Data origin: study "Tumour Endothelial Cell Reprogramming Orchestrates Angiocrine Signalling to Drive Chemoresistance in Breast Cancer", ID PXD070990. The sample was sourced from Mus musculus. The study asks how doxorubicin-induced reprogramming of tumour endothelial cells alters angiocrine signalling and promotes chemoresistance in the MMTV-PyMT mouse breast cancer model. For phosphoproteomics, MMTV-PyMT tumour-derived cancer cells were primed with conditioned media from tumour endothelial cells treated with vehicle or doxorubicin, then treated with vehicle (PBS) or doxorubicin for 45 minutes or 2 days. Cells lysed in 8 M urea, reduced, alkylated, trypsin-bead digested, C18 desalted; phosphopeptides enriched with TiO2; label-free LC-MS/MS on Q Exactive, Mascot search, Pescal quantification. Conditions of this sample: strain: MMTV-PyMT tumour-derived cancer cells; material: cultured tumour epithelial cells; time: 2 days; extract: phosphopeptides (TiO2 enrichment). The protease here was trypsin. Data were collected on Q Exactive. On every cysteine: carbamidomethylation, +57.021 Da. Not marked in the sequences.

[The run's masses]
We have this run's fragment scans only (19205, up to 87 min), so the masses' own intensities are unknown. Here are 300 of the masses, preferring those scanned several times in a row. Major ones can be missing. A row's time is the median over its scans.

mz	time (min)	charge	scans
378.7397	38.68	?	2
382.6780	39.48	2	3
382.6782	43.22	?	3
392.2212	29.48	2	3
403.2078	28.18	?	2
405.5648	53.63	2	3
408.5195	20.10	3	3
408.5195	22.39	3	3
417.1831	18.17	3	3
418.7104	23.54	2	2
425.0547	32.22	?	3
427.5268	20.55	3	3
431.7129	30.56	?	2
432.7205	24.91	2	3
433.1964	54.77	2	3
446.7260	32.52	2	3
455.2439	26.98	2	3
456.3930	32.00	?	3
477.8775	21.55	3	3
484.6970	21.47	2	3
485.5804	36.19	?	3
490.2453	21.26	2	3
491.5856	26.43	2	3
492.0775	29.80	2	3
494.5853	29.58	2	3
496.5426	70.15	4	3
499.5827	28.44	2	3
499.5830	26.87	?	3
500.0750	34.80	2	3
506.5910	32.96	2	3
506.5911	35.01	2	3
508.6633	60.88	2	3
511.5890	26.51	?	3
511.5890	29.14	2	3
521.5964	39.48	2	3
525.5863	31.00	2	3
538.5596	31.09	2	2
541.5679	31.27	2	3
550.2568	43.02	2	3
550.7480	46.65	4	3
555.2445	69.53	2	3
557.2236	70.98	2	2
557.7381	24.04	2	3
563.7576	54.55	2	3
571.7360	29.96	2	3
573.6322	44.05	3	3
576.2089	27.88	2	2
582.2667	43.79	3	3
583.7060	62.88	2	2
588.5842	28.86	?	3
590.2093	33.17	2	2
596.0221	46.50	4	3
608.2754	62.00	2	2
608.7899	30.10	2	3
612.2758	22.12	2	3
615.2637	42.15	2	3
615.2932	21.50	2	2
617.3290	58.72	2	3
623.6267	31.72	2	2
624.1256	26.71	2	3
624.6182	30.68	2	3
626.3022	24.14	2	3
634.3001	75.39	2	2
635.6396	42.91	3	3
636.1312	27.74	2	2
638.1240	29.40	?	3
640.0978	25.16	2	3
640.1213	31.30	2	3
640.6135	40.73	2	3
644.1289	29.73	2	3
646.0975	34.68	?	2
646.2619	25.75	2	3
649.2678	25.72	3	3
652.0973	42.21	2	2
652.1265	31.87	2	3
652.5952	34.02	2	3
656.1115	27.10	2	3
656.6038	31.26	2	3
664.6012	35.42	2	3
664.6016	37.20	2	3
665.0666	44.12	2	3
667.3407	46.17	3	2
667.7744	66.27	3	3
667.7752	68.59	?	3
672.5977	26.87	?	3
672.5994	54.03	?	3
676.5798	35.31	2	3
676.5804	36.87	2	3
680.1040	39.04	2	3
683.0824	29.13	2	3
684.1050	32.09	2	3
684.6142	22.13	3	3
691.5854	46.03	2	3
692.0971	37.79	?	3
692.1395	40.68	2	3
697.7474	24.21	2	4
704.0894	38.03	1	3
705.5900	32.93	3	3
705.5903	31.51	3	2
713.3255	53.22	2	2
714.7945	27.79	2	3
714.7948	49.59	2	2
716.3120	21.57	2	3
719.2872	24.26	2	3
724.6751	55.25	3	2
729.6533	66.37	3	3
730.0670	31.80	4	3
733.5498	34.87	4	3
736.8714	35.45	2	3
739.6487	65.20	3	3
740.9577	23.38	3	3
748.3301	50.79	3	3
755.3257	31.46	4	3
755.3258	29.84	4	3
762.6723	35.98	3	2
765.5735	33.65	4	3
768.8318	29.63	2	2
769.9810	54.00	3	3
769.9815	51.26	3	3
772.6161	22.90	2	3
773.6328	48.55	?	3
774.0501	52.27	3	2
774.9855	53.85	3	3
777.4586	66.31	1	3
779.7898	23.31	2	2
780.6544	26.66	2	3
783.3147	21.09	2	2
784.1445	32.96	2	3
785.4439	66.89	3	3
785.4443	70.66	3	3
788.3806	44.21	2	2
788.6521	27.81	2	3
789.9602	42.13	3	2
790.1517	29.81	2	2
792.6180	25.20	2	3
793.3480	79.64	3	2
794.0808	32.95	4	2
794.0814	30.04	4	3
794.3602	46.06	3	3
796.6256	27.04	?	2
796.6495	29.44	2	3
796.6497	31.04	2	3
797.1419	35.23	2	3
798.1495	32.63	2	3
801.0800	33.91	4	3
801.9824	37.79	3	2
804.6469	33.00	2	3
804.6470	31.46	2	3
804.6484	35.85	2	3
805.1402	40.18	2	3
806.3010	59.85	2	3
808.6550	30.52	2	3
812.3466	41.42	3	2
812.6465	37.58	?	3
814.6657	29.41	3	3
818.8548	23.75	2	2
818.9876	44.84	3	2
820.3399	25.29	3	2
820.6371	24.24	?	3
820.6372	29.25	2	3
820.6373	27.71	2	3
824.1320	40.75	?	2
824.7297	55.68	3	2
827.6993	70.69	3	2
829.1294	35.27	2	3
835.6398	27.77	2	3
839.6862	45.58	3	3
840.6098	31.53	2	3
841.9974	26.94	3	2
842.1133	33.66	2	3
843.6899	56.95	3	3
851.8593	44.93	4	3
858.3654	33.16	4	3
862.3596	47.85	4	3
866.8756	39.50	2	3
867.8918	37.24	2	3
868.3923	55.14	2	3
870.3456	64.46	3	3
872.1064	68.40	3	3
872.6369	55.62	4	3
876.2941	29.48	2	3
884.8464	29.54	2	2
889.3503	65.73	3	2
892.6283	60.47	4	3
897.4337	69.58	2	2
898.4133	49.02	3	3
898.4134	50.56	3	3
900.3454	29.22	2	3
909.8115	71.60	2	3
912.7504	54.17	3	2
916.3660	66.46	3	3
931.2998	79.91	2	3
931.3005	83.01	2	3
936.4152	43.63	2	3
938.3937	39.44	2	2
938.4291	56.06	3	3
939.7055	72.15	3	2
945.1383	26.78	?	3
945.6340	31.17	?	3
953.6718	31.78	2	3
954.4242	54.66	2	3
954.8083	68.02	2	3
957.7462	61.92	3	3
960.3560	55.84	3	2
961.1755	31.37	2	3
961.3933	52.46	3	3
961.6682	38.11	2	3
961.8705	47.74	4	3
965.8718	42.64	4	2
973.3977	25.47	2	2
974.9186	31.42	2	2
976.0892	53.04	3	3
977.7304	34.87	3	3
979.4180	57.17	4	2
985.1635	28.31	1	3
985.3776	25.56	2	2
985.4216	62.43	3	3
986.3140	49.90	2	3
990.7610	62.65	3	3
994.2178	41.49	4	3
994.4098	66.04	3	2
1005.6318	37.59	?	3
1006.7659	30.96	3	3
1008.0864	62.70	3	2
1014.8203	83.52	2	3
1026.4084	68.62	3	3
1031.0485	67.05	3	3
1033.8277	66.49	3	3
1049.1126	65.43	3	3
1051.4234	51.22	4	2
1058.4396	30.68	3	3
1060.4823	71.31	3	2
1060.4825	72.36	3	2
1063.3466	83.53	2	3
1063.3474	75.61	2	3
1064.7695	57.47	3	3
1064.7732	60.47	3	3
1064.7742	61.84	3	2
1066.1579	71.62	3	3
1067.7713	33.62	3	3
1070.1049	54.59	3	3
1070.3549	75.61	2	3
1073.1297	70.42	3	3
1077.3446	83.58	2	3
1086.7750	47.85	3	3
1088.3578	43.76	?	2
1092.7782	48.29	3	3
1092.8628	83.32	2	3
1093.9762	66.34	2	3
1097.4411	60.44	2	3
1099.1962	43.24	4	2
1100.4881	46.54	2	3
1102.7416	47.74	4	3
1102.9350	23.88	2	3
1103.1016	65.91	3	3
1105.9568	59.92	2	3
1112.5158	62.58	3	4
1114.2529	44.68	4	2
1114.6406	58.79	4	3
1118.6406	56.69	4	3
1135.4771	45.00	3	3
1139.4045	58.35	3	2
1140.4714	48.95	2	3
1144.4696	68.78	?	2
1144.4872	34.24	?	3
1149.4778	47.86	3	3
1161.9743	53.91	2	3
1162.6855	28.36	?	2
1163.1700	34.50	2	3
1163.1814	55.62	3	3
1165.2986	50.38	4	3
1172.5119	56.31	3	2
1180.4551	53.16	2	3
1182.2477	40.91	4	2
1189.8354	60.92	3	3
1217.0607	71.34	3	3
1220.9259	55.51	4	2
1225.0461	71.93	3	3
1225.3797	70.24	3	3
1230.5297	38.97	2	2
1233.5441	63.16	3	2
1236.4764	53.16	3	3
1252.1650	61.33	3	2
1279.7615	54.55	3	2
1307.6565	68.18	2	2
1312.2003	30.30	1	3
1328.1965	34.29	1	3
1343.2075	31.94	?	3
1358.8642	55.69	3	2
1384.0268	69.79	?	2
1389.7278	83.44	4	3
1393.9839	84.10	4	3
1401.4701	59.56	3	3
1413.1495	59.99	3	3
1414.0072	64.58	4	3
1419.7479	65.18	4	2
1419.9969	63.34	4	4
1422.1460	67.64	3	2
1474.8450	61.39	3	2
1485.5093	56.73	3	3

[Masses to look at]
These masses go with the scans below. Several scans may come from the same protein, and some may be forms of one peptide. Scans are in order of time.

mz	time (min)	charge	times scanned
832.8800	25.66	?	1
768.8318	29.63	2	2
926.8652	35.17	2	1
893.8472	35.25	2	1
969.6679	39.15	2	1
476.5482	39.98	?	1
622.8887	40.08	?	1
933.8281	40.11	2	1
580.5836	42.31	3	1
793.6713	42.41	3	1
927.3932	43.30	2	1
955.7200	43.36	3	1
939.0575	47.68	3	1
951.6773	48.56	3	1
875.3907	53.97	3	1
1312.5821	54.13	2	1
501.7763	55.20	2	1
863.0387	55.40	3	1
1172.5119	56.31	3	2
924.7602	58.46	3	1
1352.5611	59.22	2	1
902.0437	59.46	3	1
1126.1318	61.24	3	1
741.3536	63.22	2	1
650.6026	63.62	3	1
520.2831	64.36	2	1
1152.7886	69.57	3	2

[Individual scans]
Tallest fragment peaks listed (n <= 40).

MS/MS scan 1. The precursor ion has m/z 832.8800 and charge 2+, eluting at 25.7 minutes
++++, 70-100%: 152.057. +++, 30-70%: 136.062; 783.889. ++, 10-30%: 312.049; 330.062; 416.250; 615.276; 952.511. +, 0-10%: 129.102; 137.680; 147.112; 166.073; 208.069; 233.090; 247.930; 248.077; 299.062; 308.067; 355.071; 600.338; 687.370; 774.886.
Peak annotations: 147.11: y1, 416.25: y4, 600.34: y6, 687.37: y7, 952.51: y10, 129.10: y1-H2O, 615.28: b6-H3PO4, 783.89: precursor-H3PO4^2+
Matches: {"KSQSDS[Phospho]PPASPSPTAK": "60%", "KSQS[Phospho]DSPPASPSPTAK": "15%", "KS[Phospho]QSDSPPASPSPTAK": "15%"}

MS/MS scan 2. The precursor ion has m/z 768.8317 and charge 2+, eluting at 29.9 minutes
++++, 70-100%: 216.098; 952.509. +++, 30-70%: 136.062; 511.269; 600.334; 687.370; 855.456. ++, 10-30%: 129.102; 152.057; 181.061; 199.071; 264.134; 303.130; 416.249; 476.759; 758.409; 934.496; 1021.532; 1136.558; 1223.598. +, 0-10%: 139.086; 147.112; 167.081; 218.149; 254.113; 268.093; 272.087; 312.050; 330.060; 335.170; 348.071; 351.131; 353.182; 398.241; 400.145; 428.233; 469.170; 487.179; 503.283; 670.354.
Peak annotations: 147.11: y1, 218.15: y2, 416.25: y4, 503.28: y5, 600.33: y6, 687.37: y7, 758.41: y8, 855.46: y9, 428.23: y9^2+, 952.51: y10, 476.76: y10^2+, 216.10: b2, 303.13: b3, 129.10: y1-H2O, 398.24: y4-H2O, 934.50: y10-H2O, 1021.53: y11-H3PO4, 511.27: y11-H3PO4^2+, 1136.56: y12-H3PO4, 1223.60: y13-H3PO4, 199.07: b2-NH3, 400.15: b4-H2O, 487.18: b5-H3PO4, 353.18: int. PPAS
Matches: {"SQSDS[Phospho]PPASPSPTAK": "99%"}

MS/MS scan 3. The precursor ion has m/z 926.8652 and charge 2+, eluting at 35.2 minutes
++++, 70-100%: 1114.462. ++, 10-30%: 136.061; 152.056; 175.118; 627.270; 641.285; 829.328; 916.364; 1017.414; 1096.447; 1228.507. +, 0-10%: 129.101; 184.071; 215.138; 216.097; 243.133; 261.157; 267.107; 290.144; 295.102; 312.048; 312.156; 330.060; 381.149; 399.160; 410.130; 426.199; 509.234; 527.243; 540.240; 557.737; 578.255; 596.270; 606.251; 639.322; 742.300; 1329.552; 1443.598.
Peak annotations: 175.12: y1, 290.14: y2, 540.24: y4, 627.27: y5, 742.30: y6, 829.33: y7, 916.36: y8, 1017.41: y9, 1114.46: y10, 557.74: y10^2+, 1228.51: y11, 1329.55: y12, 1443.60: y14, 243.13: b2, 410.13: b3, 1096.45: y10-H2O, 606.25: y11-NH3^2+, 312.16: b3-H3PO4, 426.20: b5-H3PO4, 527.24: b6-H3PO4, 641.29: b7-H3PO4, 215.14: a2, 216.10: int. TN
Matches: {"LES[Phospho]GGTNPTSSDSYSDR": "99%"}

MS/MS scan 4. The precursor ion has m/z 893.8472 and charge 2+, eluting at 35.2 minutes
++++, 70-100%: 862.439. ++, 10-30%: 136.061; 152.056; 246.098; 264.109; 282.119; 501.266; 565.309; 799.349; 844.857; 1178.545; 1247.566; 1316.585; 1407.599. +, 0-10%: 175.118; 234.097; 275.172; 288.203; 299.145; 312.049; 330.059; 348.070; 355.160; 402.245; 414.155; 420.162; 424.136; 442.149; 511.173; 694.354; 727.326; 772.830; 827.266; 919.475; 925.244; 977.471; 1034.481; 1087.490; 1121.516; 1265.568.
Peak annotations: 175.12: y1, 288.20: y2, 402.25: y3, 565.31: y4, 694.35: y5, 862.44: y7, 977.47: y8, 1034.48: y9, 1121.52: y10, 1178.55: y11, 282.12: b3, 442.15: b4, 925.24: b9, 1247.57: y12-H3PO4, 1407.60: y13-H3PO4, 772.83: y14-H3PO4^2+, 264.11: b3-H2O, 424.14: b4-H2O, 511.17: b5-H3PO4, 827.27: b9-H3PO4, 414.16: a4, 844.86: precursor-H3PO4^2+
Matches: {"GSHCS[Phospho]GSGDPAEYNLR": "98%"}

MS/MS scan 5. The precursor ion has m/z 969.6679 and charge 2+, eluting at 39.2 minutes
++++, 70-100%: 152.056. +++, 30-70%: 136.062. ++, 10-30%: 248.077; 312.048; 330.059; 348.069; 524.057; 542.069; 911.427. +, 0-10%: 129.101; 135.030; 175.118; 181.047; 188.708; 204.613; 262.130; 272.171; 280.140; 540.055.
Peak annotations: nothing assigned
Matches: no reliable match

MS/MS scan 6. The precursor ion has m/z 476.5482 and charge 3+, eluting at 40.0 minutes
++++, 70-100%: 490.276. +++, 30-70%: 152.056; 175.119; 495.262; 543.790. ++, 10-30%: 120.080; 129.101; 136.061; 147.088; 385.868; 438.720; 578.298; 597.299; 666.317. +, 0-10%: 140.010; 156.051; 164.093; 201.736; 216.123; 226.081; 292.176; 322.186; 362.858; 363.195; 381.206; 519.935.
Peak annotations: 175.12: y1, 322.19: y2, 490.28: y4, 381.21: y6^2+, 438.72: y7^2+, 495.26: y8^2+, 543.79: y9^2+, 362.86: y9^3+, 578.30: y10-H3PO4^2+, 597.30: int. PLDRD, 120.08: imm. F, 363.20: y9^3+ 13C
Matches: {"SSS[Phospho]PLDRDPAFR": "95%"}

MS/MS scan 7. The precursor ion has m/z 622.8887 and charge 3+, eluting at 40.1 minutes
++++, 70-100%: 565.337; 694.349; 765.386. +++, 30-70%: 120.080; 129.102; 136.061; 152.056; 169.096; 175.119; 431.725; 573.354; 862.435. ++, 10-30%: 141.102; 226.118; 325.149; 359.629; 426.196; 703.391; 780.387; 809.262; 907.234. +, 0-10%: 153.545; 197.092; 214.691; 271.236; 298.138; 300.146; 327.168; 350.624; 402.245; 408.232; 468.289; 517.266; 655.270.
Peak annotations: 175.12: y1, 402.25: y3, 694.35: y5, 765.39: y6, 862.44: y7, 431.73: y7^2+, 907.23: b9-H3PO4, 141.10: int. PA-CO, 169.10: int. PA, 298.14: int. PAE
Matches: {"GS[Phospho]HCS[Phospho]GSGDPAEYNLR": "30%", "GS[Phospho]HCSGS[Phospho]GDPAEYNLR": "30%", "GSHCS[Phospho]GS[Phospho]GDPAEYNLR": "30%"}

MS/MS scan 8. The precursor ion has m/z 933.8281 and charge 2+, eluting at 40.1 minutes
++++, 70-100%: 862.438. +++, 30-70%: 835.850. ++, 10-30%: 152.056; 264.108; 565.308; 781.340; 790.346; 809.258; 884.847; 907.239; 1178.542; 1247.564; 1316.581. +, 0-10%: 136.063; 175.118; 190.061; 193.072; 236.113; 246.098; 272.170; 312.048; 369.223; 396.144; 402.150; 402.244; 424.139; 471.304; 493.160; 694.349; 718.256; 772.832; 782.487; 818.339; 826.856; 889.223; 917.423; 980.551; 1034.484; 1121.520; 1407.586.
Compared with scan 4, this peptide measures about 79.96 Da heavier. Shared peaks include that scan's y1, y3, y4, y5, y7, y9, y10 and y11.
Peak annotations: 175.12: y1, 402.24: y3, 565.31: y4, 694.35: y5, 862.44: y7, 1034.48: y9, 1121.52: y10, 1178.54: y11, 1247.56: y12-H3PO4, 1407.59: y13-H3PO4, 772.83: y14-H3PO4^2+, 264.11: b3-H3PO4, 424.14: b4-H3PO4, 907.24: b9-H3PO4
Matches: {"GS[Phospho]HCS[Phospho]GSGDPAEYNLR": "99%"}

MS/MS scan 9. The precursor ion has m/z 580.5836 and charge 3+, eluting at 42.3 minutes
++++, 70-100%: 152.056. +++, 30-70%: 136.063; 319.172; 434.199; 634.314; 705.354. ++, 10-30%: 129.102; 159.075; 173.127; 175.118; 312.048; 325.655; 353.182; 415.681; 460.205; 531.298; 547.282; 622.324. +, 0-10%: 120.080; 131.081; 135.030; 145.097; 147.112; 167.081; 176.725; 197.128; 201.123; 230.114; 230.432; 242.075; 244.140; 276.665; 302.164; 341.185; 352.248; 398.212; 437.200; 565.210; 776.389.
Peak annotations: 175.12: y1, 319.17: y3, 434.20: y4, 547.28: y5, 634.31: y6, 705.35: y7, 353.18: y7^2+, 776.39: y8, 244.14: b2, 398.21: b4-H3PO4, 565.21: b5-H3PO4, 131.08: int. SA-CO, 159.08: int. SA, 173.13: int. SI-CO, 201.12: int. SI, 230.11: int. SAA
Matches: {"SRT[Phospho]AS[Phospho]LTSAASIDGSR": "50%", "S[Phospho]RTAS[Phospho]LTSAASIDGSR": "20%", "SRT[Phospho]ASLT[Phospho]SAASIDGSR": "10%", "SRT[Phospho]ASLTS[Phospho]AASIDGSR": "5%", "something else": "15%"}

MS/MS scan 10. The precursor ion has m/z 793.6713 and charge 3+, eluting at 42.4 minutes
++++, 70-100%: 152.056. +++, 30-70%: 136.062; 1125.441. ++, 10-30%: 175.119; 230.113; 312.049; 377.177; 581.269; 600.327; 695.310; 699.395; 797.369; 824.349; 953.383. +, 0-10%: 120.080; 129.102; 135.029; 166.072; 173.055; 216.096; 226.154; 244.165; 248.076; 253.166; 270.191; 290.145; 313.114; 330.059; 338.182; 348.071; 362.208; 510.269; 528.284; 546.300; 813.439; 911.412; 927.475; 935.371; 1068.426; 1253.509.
Peak annotations: 175.12: y1, 290.15: y2, 377.18: y3, 581.27: y5, 695.31: y6, 824.35: y7, 953.38: y8, 1068.43: y9, 1125.44: y10, 1253.51: y11, 270.19: b2, 797.37: b6, 911.41: b7, 253.17: b2-NH3, 600.33: b5-H3PO4, 699.40: b6-H3PO4, 813.44: b7-H3PO4, 927.48: b8-H3PO4, 173.06: int. GD, 216.10: int. NT, 230.11: int. TQ, 120.08: imm. F
Matches: {"IRNS[Phospho]FVNNTQGDEENGFSDR": "99%"}

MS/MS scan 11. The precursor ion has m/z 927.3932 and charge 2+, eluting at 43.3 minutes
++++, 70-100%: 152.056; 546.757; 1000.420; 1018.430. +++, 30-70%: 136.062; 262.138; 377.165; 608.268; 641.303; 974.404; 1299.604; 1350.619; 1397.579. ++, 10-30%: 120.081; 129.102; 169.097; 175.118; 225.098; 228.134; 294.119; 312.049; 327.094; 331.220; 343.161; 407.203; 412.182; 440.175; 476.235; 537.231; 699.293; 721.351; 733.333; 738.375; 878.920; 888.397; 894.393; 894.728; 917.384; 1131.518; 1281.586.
Peak annotations: 262.14: y2, 377.17: y3, 476.24: y4, 733.33: y6, 1397.58: y12, 699.29: y12^2+, 228.13: b3, 343.16: b4, 738.38: b8, 129.10: y1-H2O, 917.38: y8-H3PO4, 1018.43: y9-H3PO4, 1131.52: y10-H3PO4, 1299.60: y12-H3PO4, 440.18: b5-NH3, 537.23: b6-NH3, 608.27: b7-NH3, 721.35: b8-NH3, 169.10: int. PA
Matches: {"GGIDNPAITS[Phospho]DQEVDDK": "95%"}

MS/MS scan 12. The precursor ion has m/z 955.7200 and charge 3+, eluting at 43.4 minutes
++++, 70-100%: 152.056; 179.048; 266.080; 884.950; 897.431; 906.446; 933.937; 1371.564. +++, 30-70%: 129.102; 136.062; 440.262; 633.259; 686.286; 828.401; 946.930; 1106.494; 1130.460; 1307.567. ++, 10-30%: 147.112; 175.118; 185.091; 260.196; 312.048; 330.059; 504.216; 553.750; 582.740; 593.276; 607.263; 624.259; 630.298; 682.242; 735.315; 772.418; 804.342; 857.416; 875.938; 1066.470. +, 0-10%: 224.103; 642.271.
Peak annotations: 179.05: y1, 266.08: y2, 1130.46: y10, 1371.56: y13, 686.29: y13^2+, 1307.57: y13-CH4SO, 440.26: b4-H3PO4, 607.26: b5-H3PO4, 735.32: b6-H3PO4, 642.27: b12-H3PO4^2+
Matches: {"S[Phospho]RTLS[Phospho]QSSESGTLPSGPPGHTM[Oxidation]EVSC": "55%", "SRT[Phospho]LS[Phospho]QSSESGTLPSGPPGHTM[Oxidation]EVSC": "20%", "something else": "25%"}

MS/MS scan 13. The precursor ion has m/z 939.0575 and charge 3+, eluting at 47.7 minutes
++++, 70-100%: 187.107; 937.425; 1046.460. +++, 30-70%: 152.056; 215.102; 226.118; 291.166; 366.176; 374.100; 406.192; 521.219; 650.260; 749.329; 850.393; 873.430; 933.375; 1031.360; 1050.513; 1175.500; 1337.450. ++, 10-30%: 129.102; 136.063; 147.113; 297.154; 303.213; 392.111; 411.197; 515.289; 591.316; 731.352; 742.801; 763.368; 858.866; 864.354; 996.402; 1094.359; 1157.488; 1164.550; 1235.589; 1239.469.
Peak annotations: 147.11: y1, 591.32: y5, 763.37: y7, 850.39: y8, 937.43: y9, 1050.51: y10, 1164.55: y11, 1235.59: y12, 366.18: b3, 129.10: y1-H2O, 873.43: y9-CH4SO, 1046.46: y20-H3PO4^2+, 996.40: b9-H3PO4, 1337.45: b11-H2O, 933.38: precursor-NH3^3+, 297.15: int. PQA, 411.20: int. PQAN
Matches: {"DIHPYS[Phospho]DGECTPQANLSSGDLM[Oxidation]SPK": "75%", "DIHPYSDGECT[Phospho]PQANLSSGDLM[Oxidation]SPK": "10%", "DIHPY[Phospho]SDGECTPQANLSSGDLM[Oxidation]SPK": "5%"}

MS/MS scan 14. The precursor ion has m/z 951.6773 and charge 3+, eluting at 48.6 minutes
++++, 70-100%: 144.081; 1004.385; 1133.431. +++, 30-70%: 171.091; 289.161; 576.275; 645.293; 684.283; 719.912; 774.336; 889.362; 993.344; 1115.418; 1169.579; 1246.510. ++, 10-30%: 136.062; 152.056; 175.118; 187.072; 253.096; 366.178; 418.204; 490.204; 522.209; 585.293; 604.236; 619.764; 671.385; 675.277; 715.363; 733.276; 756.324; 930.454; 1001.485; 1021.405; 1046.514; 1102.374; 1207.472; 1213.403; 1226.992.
Peak annotations: nothing assigned
Matches: unknown

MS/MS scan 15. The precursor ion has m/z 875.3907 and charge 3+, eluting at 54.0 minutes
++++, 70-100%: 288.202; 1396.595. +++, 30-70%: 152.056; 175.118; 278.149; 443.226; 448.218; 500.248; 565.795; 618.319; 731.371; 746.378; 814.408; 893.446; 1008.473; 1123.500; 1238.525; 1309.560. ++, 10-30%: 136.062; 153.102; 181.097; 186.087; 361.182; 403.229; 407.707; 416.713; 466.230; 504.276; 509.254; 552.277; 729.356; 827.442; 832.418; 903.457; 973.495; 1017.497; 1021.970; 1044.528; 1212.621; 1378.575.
Peak annotations: 175.12: y1, 288.20: y2, 403.23: y3, 504.28: y4, 618.32: y5, 746.38: y6, 893.45: y7, 1008.47: y8, 1123.50: y9, 1238.53: y10, 1309.56: y11, 1396.60: y12, 729.36: y6-NH3, 1378.58: y12-H2O, 1021.97: y19-H2O^2+, 181.10: b2-H3PO4, 278.15: b3-H3PO4, 466.23: b5-H3PO4, 731.37: b8-H3PO4, 832.42: b9-H3PO4, 903.46: b10-H3PO4, 1017.50: b11-H3PO4, 186.09: int. AN, 552.28: int. PPATAN
Matches: {"T[Phospho]PPSTPPATANLSADDDFQNTDLR": "80%", "TPPST[Phospho]PPATANLSADDDFQNTDLR": "10%", "TPPS[Phospho]TPPATANLSADDDFQNTDLR": "5%"}

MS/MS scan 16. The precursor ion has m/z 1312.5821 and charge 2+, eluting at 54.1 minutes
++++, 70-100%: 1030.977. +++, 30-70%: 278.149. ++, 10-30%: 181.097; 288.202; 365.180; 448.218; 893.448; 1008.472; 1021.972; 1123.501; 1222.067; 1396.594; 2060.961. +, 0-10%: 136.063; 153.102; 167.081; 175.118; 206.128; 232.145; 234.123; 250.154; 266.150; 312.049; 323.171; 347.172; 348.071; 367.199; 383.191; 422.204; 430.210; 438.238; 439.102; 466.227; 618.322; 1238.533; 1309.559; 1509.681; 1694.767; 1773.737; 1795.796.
Peak annotations: 175.12: y1, 288.20: y2, 618.32: y5, 893.45: y7, 1008.47: y8, 1123.50: y9, 1238.53: y10, 1309.56: y11, 1396.59: y12, 1509.68: y13, 1694.77: y15, 1795.80: y16, 2060.96: y19, 1030.98: y19^2+, 1222.07: y23^2+, 1021.97: y19-H2O^2+, 181.10: b2-H3PO4, 278.15: b3-H3PO4, 365.18: b4-H3PO4, 466.23: b5-H3PO4, 266.15: int. PPA, 367.20: int. TPPA, 383.19: int. PPST
Matches: {"T[Phospho]PPSTPPATANLSADDDFQNTDLR": "70%", "TPPST[Phospho]PPATANLSADDDFQNTDLR": "25%"}

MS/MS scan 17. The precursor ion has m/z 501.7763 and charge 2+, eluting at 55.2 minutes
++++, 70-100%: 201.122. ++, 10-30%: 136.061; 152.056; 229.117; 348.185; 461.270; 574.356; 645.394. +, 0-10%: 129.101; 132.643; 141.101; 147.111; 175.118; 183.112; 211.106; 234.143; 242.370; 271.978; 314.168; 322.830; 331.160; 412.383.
Peak annotations: 147.11: y1, 234.14: y2, 348.19: y3, 461.27: y4, 574.36: y5, 645.39: y6, 229.12: b2, 129.10: y1-H2O, 331.16: y3-NH3, 211.11: b2-H2O, 201.12: a2, 314.17: int. LEA
Matches: {"DLEALLNSK": "99%"}

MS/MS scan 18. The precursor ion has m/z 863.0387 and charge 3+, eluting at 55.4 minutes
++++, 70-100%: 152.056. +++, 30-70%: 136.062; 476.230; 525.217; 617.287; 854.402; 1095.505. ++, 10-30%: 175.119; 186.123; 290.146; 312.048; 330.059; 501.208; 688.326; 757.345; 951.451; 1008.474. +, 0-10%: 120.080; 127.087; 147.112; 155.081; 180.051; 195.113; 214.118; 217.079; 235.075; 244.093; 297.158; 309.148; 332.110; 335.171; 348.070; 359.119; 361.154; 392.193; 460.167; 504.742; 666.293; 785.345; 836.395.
Peak annotations: 175.12: y1, 290.15: y2, 617.29: y5, 309.15: y5^2+, 688.33: y6, 525.22: y9^2+, 214.12: b2, 361.15: b3, 666.29: b6, 836.40: b8, 757.35: y7-H3PO4, 854.40: y8-H3PO4, 951.45: y9-H3PO4, 476.23: y9-H3PO4^2+, 1008.47: y10-H3PO4, 504.74: y10-H3PO4^2+, 1095.51: y11-H3PO4, 501.21: b5-H2O, 186.12: a2, 127.09: int. GP-CO, 155.08: int. GP, 195.11: int. PP, 217.08: int. TD, 235.08: int. M[Oxidation]S, 244.09: int. DQ, 332.11: int. TDD, 359.12: int. DDQ, 460.17: int. TDDQ, 120.08: imm. F
Matches: {"NVM[Oxidation]SAFGLTDDQVSGPPS[Phospho]APTEDR": "99%"}

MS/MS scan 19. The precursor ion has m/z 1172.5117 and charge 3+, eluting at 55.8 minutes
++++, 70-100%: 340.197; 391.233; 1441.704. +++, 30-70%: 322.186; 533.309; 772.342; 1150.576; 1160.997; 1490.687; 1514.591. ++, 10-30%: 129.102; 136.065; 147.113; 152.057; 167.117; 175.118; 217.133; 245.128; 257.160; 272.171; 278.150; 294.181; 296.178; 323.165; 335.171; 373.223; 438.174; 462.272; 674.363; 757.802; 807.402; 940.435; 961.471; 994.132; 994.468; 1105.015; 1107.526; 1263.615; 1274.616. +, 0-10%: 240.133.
Peak annotations: nothing assigned
Matches: not identified

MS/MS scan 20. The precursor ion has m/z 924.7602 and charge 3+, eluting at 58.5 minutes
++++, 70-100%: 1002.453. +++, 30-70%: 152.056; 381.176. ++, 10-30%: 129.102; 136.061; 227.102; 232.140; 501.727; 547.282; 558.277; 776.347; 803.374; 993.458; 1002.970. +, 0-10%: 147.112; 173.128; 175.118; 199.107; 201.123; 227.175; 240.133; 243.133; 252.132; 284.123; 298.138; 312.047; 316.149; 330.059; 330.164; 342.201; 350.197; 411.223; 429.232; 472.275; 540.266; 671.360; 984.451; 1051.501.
Peak annotations: 175.12: y1, 232.14: y2, 547.28: y5, 776.35: y7, 1002.45: y9, 501.73: y9^2+, 227.18: b2, 342.20: b3, 429.23: b4, 671.36: b6, 411.22: b4-H2O, 173.13: int. SL-CO, 199.11: int. EP-CO, 201.12: int. SL, 227.10: int. EP, 243.13: int. LE, 252.13: int. PPG, 284.12: int. PGE, 298.14: int. LDS-H2O, 316.15: int. LDS, 330.16: int. SLE, 381.18: int. EPPG
Matches: {"LLDSLEPPGEPGPSTS[Phospho]IPENDTVDGR": "35%", "LLDSLEPPGEPGPS[Phospho]TSIPENDTVDGR": "30%", "LLDSLEPPGEPGPST[Phospho]SIPENDTVDGR": "20%"}

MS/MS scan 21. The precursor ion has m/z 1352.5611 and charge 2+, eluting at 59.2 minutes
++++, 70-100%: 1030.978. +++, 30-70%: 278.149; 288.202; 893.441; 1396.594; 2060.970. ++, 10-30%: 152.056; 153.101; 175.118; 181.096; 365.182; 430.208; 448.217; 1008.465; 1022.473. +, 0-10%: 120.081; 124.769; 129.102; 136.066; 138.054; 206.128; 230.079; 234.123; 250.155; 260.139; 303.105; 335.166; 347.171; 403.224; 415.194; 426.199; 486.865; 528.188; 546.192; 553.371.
Peak annotations: 175.12: y1, 288.20: y2, 403.22: y3, 893.44: y7, 1008.47: y8, 1396.59: y12, 2060.97: y19, 1030.98: y19^2+, 1022.47: y19-NH3^2+, 181.10: b2-H3PO4, 278.15: b3-H3PO4, 365.18: b4-H3PO4, 546.19: b5-H3PO4, 120.08: imm. F
Matches: {"T[Phospho]PPST[Phospho]PPATANLSADDDFQNTDLR": "75%", "T[Phospho]PPS[Phospho]TPPATANLSADDDFQNTDLR": "10%"}

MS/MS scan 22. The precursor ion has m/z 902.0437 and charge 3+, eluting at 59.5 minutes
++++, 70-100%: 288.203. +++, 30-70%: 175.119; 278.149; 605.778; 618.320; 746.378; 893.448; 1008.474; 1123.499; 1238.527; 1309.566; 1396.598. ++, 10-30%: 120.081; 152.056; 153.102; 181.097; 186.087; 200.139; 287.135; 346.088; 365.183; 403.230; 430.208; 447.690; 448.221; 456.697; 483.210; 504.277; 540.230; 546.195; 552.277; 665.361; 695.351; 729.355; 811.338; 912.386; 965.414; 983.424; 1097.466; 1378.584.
Peak annotations: 175.12: y1, 288.20: y2, 403.23: y3, 504.28: y4, 618.32: y5, 746.38: y6, 893.45: y7, 1008.47: y8, 1123.50: y9, 1238.53: y10, 1309.57: y11, 1396.60: y12, 729.36: y6-NH3, 1378.58: y12-H2O, 181.10: b2-H3PO4, 278.15: b3-H3PO4, 365.18: b4-H3PO4, 546.20: b5-H3PO4, 811.34: b8-H3PO4, 912.39: b9-H3PO4, 983.42: b10-H3PO4, 1097.47: b11-H3PO4, 186.09: int. AN, 287.14: int. TAN, 346.09: int. DDD, 552.28: int. PPATAN, 120.08: imm. F
Matches: {"T[Phospho]PPST[Phospho]PPATANLSADDDFQNTDLR": "80%", "T[Phospho]PPS[Phospho]TPPATANLSADDDFQNTDLR": "15%"}

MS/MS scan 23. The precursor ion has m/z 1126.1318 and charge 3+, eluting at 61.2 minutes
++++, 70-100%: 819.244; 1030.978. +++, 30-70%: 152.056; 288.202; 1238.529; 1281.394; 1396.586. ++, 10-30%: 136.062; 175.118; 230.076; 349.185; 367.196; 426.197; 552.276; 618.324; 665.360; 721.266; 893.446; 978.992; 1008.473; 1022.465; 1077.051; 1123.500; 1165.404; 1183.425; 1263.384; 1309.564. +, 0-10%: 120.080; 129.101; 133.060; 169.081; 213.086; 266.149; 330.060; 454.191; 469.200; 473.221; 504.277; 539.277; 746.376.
Peak annotations: 175.12: y1, 288.20: y2, 504.28: y4, 618.32: y5, 746.38: y6, 893.45: y7, 1008.47: y8, 1123.50: y9, 1238.53: y10, 1309.56: y11, 1396.59: y12, 1030.98: y19^2+, 1022.47: y19-NH3^2+, 266.15: int. PPA, 367.20: int. TPPA, 552.28: int. PPATAN, 120.08: imm. F
Matches: {"CDGS[Phospho]PRT[Phospho]PPSTPPATANLSADDDFQNTDLR": "35%", "CDGS[Phospho]PRTPPST[Phospho]PPATANLSADDDFQNTDLR": "25%", "CDGSPRT[Phospho]PPST[Phospho]PPATANLSADDDFQNTDLR": "10%", "CDGS[Phospho]PRTPPS[Phospho]TPPATANLSADDDFQNTDLR": "10%", "something else": "20%"}

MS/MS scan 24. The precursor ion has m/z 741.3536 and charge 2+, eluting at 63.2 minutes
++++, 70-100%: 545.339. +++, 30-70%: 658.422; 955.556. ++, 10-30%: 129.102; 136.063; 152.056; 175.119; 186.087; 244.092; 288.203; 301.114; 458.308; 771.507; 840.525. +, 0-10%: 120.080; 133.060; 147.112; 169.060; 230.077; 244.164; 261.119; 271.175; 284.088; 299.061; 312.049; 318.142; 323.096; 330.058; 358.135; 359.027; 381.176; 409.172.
Peak annotations: 175.12: y1, 288.20: y2, 458.31: y4, 545.34: y5, 658.42: y6, 771.51: y7, 186.09: b2, 301.11: b3, 271.18: y2-NH3, 840.53: y8-H3PO4, 955.56: y9-H3PO4, 169.06: b2-NH3, 284.09: b3-NH3, 230.08: int. ND, 244.09: int. DQ, 358.14: int. NDQ
Matches: {"ANDQDS[Phospho]LISGILR": "99%"}

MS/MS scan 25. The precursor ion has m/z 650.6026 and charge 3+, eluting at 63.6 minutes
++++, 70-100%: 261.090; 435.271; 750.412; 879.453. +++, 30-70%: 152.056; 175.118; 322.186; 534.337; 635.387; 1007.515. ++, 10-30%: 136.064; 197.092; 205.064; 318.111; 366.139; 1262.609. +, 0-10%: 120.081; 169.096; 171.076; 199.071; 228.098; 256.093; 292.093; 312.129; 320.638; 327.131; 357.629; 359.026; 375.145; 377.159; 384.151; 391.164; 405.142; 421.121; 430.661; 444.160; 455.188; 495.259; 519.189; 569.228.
Peak annotations: 175.12: y1, 322.19: y2, 435.27: y3, 534.34: y4, 635.39: y5, 750.41: y6, 879.45: y7, 1007.52: y8, 261.09: b2, 318.11: b3, 405.14: b4, 519.19: b6, 495.26: y8-H2O^2+, 1262.61: y11-H3PO4, 197.09: b2-CH4SO, 455.19: b6-CH4SO, 205.06: int. M[Oxidation]G, 292.09: int. M[Oxidation]GS, 120.08: imm. F
Matches: {"[Acetyl]-AM[Oxidation]GSGGAGS[Phospho]EQEDTVLFR": "98%"}

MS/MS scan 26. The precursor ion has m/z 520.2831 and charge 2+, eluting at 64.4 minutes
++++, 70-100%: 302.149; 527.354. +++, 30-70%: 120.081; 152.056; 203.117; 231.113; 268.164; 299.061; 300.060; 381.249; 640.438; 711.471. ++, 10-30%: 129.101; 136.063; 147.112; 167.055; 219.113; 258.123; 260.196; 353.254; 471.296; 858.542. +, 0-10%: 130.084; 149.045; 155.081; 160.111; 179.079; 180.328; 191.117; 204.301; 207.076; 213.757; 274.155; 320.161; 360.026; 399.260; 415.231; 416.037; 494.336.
Peak annotations: 147.11: y1, 260.20: y2, 527.35: y5, 640.44: y6, 711.47: y7, 858.54: y8, 129.10: y1-H2O, 130.08: y1-NH3, 231.11: b2-H3PO4, 302.15: b3-H3PO4, 415.23: b4-H3PO4, 471.30: precursor-H3PO4^2+, 155.08: int. PG, 191.12: int. FA-CO, 219.11: int. FA, 268.16: int. LPG, 381.25: int. LPGI, 120.08: imm. F
Matches: {"T[Phospho]FALPGIIK": "99%"}

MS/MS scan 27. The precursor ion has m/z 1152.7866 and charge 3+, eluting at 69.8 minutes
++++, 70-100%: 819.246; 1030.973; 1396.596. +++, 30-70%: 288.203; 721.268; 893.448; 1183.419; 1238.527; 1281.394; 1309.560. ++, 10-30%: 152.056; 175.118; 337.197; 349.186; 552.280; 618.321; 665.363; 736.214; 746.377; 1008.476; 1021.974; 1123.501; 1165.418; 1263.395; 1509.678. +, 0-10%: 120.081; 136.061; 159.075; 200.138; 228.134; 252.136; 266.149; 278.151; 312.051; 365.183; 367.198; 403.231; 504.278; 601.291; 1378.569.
Peak annotations: 175.12: y1, 288.20: y2, 403.23: y3, 504.28: y4, 618.32: y5, 746.38: y6, 893.45: y7, 1008.48: y8, 1123.50: y9, 1238.53: y10, 1309.56: y11, 1396.60: y12, 1509.68: y13, 1030.97: y19^2+, 601.29: y5-NH3, 365.18: y6-NH3^2+, 1021.97: y19-H2O^2+, 736.21: b6-NH3, 159.08: int. SA, 200.14: int. NL-CO, 228.13: int. NL, 266.15: int. PPA, 367.20: int. PPAT, 552.28: int. PPATAN, 120.08: imm. F
Matches: {"CDGS[Phospho]PRT[Phospho]PPST[Phospho]PPATANLSADDDFQNTDLR": "35%", "CDGS[Phospho]PRT[Phospho]PPS[Phospho]TPPATANLSADDDFQNTDLR": "15%", "CDGS[Phospho]PRTPPS[Phospho]T[Phospho]PPATANLSADDDFQNTDLR": "10%", "CDGS[Phospho]PRTPPST[Phospho]PPAT[Phospho]ANLSADDDFQNTDLR": "5%", "something else": "35%"}

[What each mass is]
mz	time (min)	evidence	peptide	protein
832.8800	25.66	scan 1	KSQSDS[Phospho]PPASPSPTAK (site uncertain)	Ppp1r12b
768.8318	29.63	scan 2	SQSDS[Phospho]PPASPSPTAK	Ppp1r12b
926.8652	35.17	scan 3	LES[Phospho]GGTNPTSSDSYSDR	Ppp1r12b
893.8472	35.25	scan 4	GSHCS[Phospho]GSGDPAEYNLR	Lmna
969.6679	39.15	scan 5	unknown	-
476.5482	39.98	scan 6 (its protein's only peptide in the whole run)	SSS[Phospho]PLDRDPAFR	Stxbp4 (rests on one peptide)
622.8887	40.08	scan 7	GS[Phospho]HCS[Phospho]GSGDPAEYNLR (site uncertain)	Lmna
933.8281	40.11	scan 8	GS[Phospho]HCS[Phospho]GSGDPAEYNLR	Lmna
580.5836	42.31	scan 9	SRT[Phospho]AS[Phospho]LTSAASIDGSR (site uncertain)	Ndrg2
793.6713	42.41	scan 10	IRNS[Phospho]FVNNTQGDEENGFSDR	Arhgap5
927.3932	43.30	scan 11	GGIDNPAITS[Phospho]DQEVDDK	Arhgap5
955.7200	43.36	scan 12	S[Phospho]RTLS[Phospho]QSSESGTLPSGPPGHTM[Oxidation]EVSC (uncertain)	Ndrg2, if the peptide is right
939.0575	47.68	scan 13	DIHPYS[Phospho]DGECTPQANLSSGDLM[Oxidation]SPK (site uncertain)	Lpin3
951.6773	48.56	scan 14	unknown	-
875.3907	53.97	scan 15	T[Phospho]PPSTPPATANLSADDDFQNTDLR (site uncertain)	Samhd1
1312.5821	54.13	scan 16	T[Phospho]PPSTPPATANLSADDDFQNTDLR (site uncertain)	Samhd1
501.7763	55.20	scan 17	DLEALLNSK	Lmna
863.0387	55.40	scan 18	NVM[Oxidation]SAFGLTDDQVSGPPS[Phospho]APTEDR	Tfg
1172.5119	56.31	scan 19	unknown	-
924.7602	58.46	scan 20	LLDSLEPPGEPGPSTS[Phospho]IPENDTVDGR (site uncertain)	Tfg
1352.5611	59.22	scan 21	T[Phospho]PPST[Phospho]PPATANLSADDDFQNTDLR (site uncertain)	Samhd1
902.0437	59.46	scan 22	T[Phospho]PPST[Phospho]PPATANLSADDDFQNTDLR (site uncertain)	Samhd1
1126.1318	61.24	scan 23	CDGS[Phospho]PRT[Phospho]PPSTPPATANLSADDDFQNTDLR (only a guess)	Samhd1, if the peptide is right
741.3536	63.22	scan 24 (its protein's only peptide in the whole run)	ANDQDS[Phospho]LISGILR	Tbc1d15 (rests on one peptide)
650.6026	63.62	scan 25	[Acetyl]-AM[Oxidation]GSGGAGS[Phospho]EQEDTVLFR	Smn1
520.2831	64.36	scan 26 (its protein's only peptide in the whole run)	T[Phospho]FALPGIIK	Fcho2 (rests on one peptide)
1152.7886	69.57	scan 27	CDGS[Phospho]PRT[Phospho]PPST[Phospho]PPATANLSADDDFQNTDLR (only a guess)	Samhd1, if the peptide is right

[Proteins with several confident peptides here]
- Scans 1, 2 and 3: 3 peptides of Protein phosphatase 1, regulatory subunit 12B (Ppp1r12b, A0A571BGD8). These scans cover residues 16-31 and 41-57 of its 186 residues.
- Scans 4, 7, 8 and 17: 2 peptides of Prelamin-A/C (Lmna, P48678). These scans cover residues 136-144 and 569-584 of its 665 residues.
- Scans 10 and 11: 2 peptides of Rho GTPase-activating protein 5 (Arhgap5, P97393). These scans cover residues 1122-1141 and 1210-1226 of its 1503 residues.
- Scans 18 and 20: 2 peptides of TFG protein (Tfg, Q9Z1A1). These scans cover residues 119-144 and 181-204 of its 397 residues.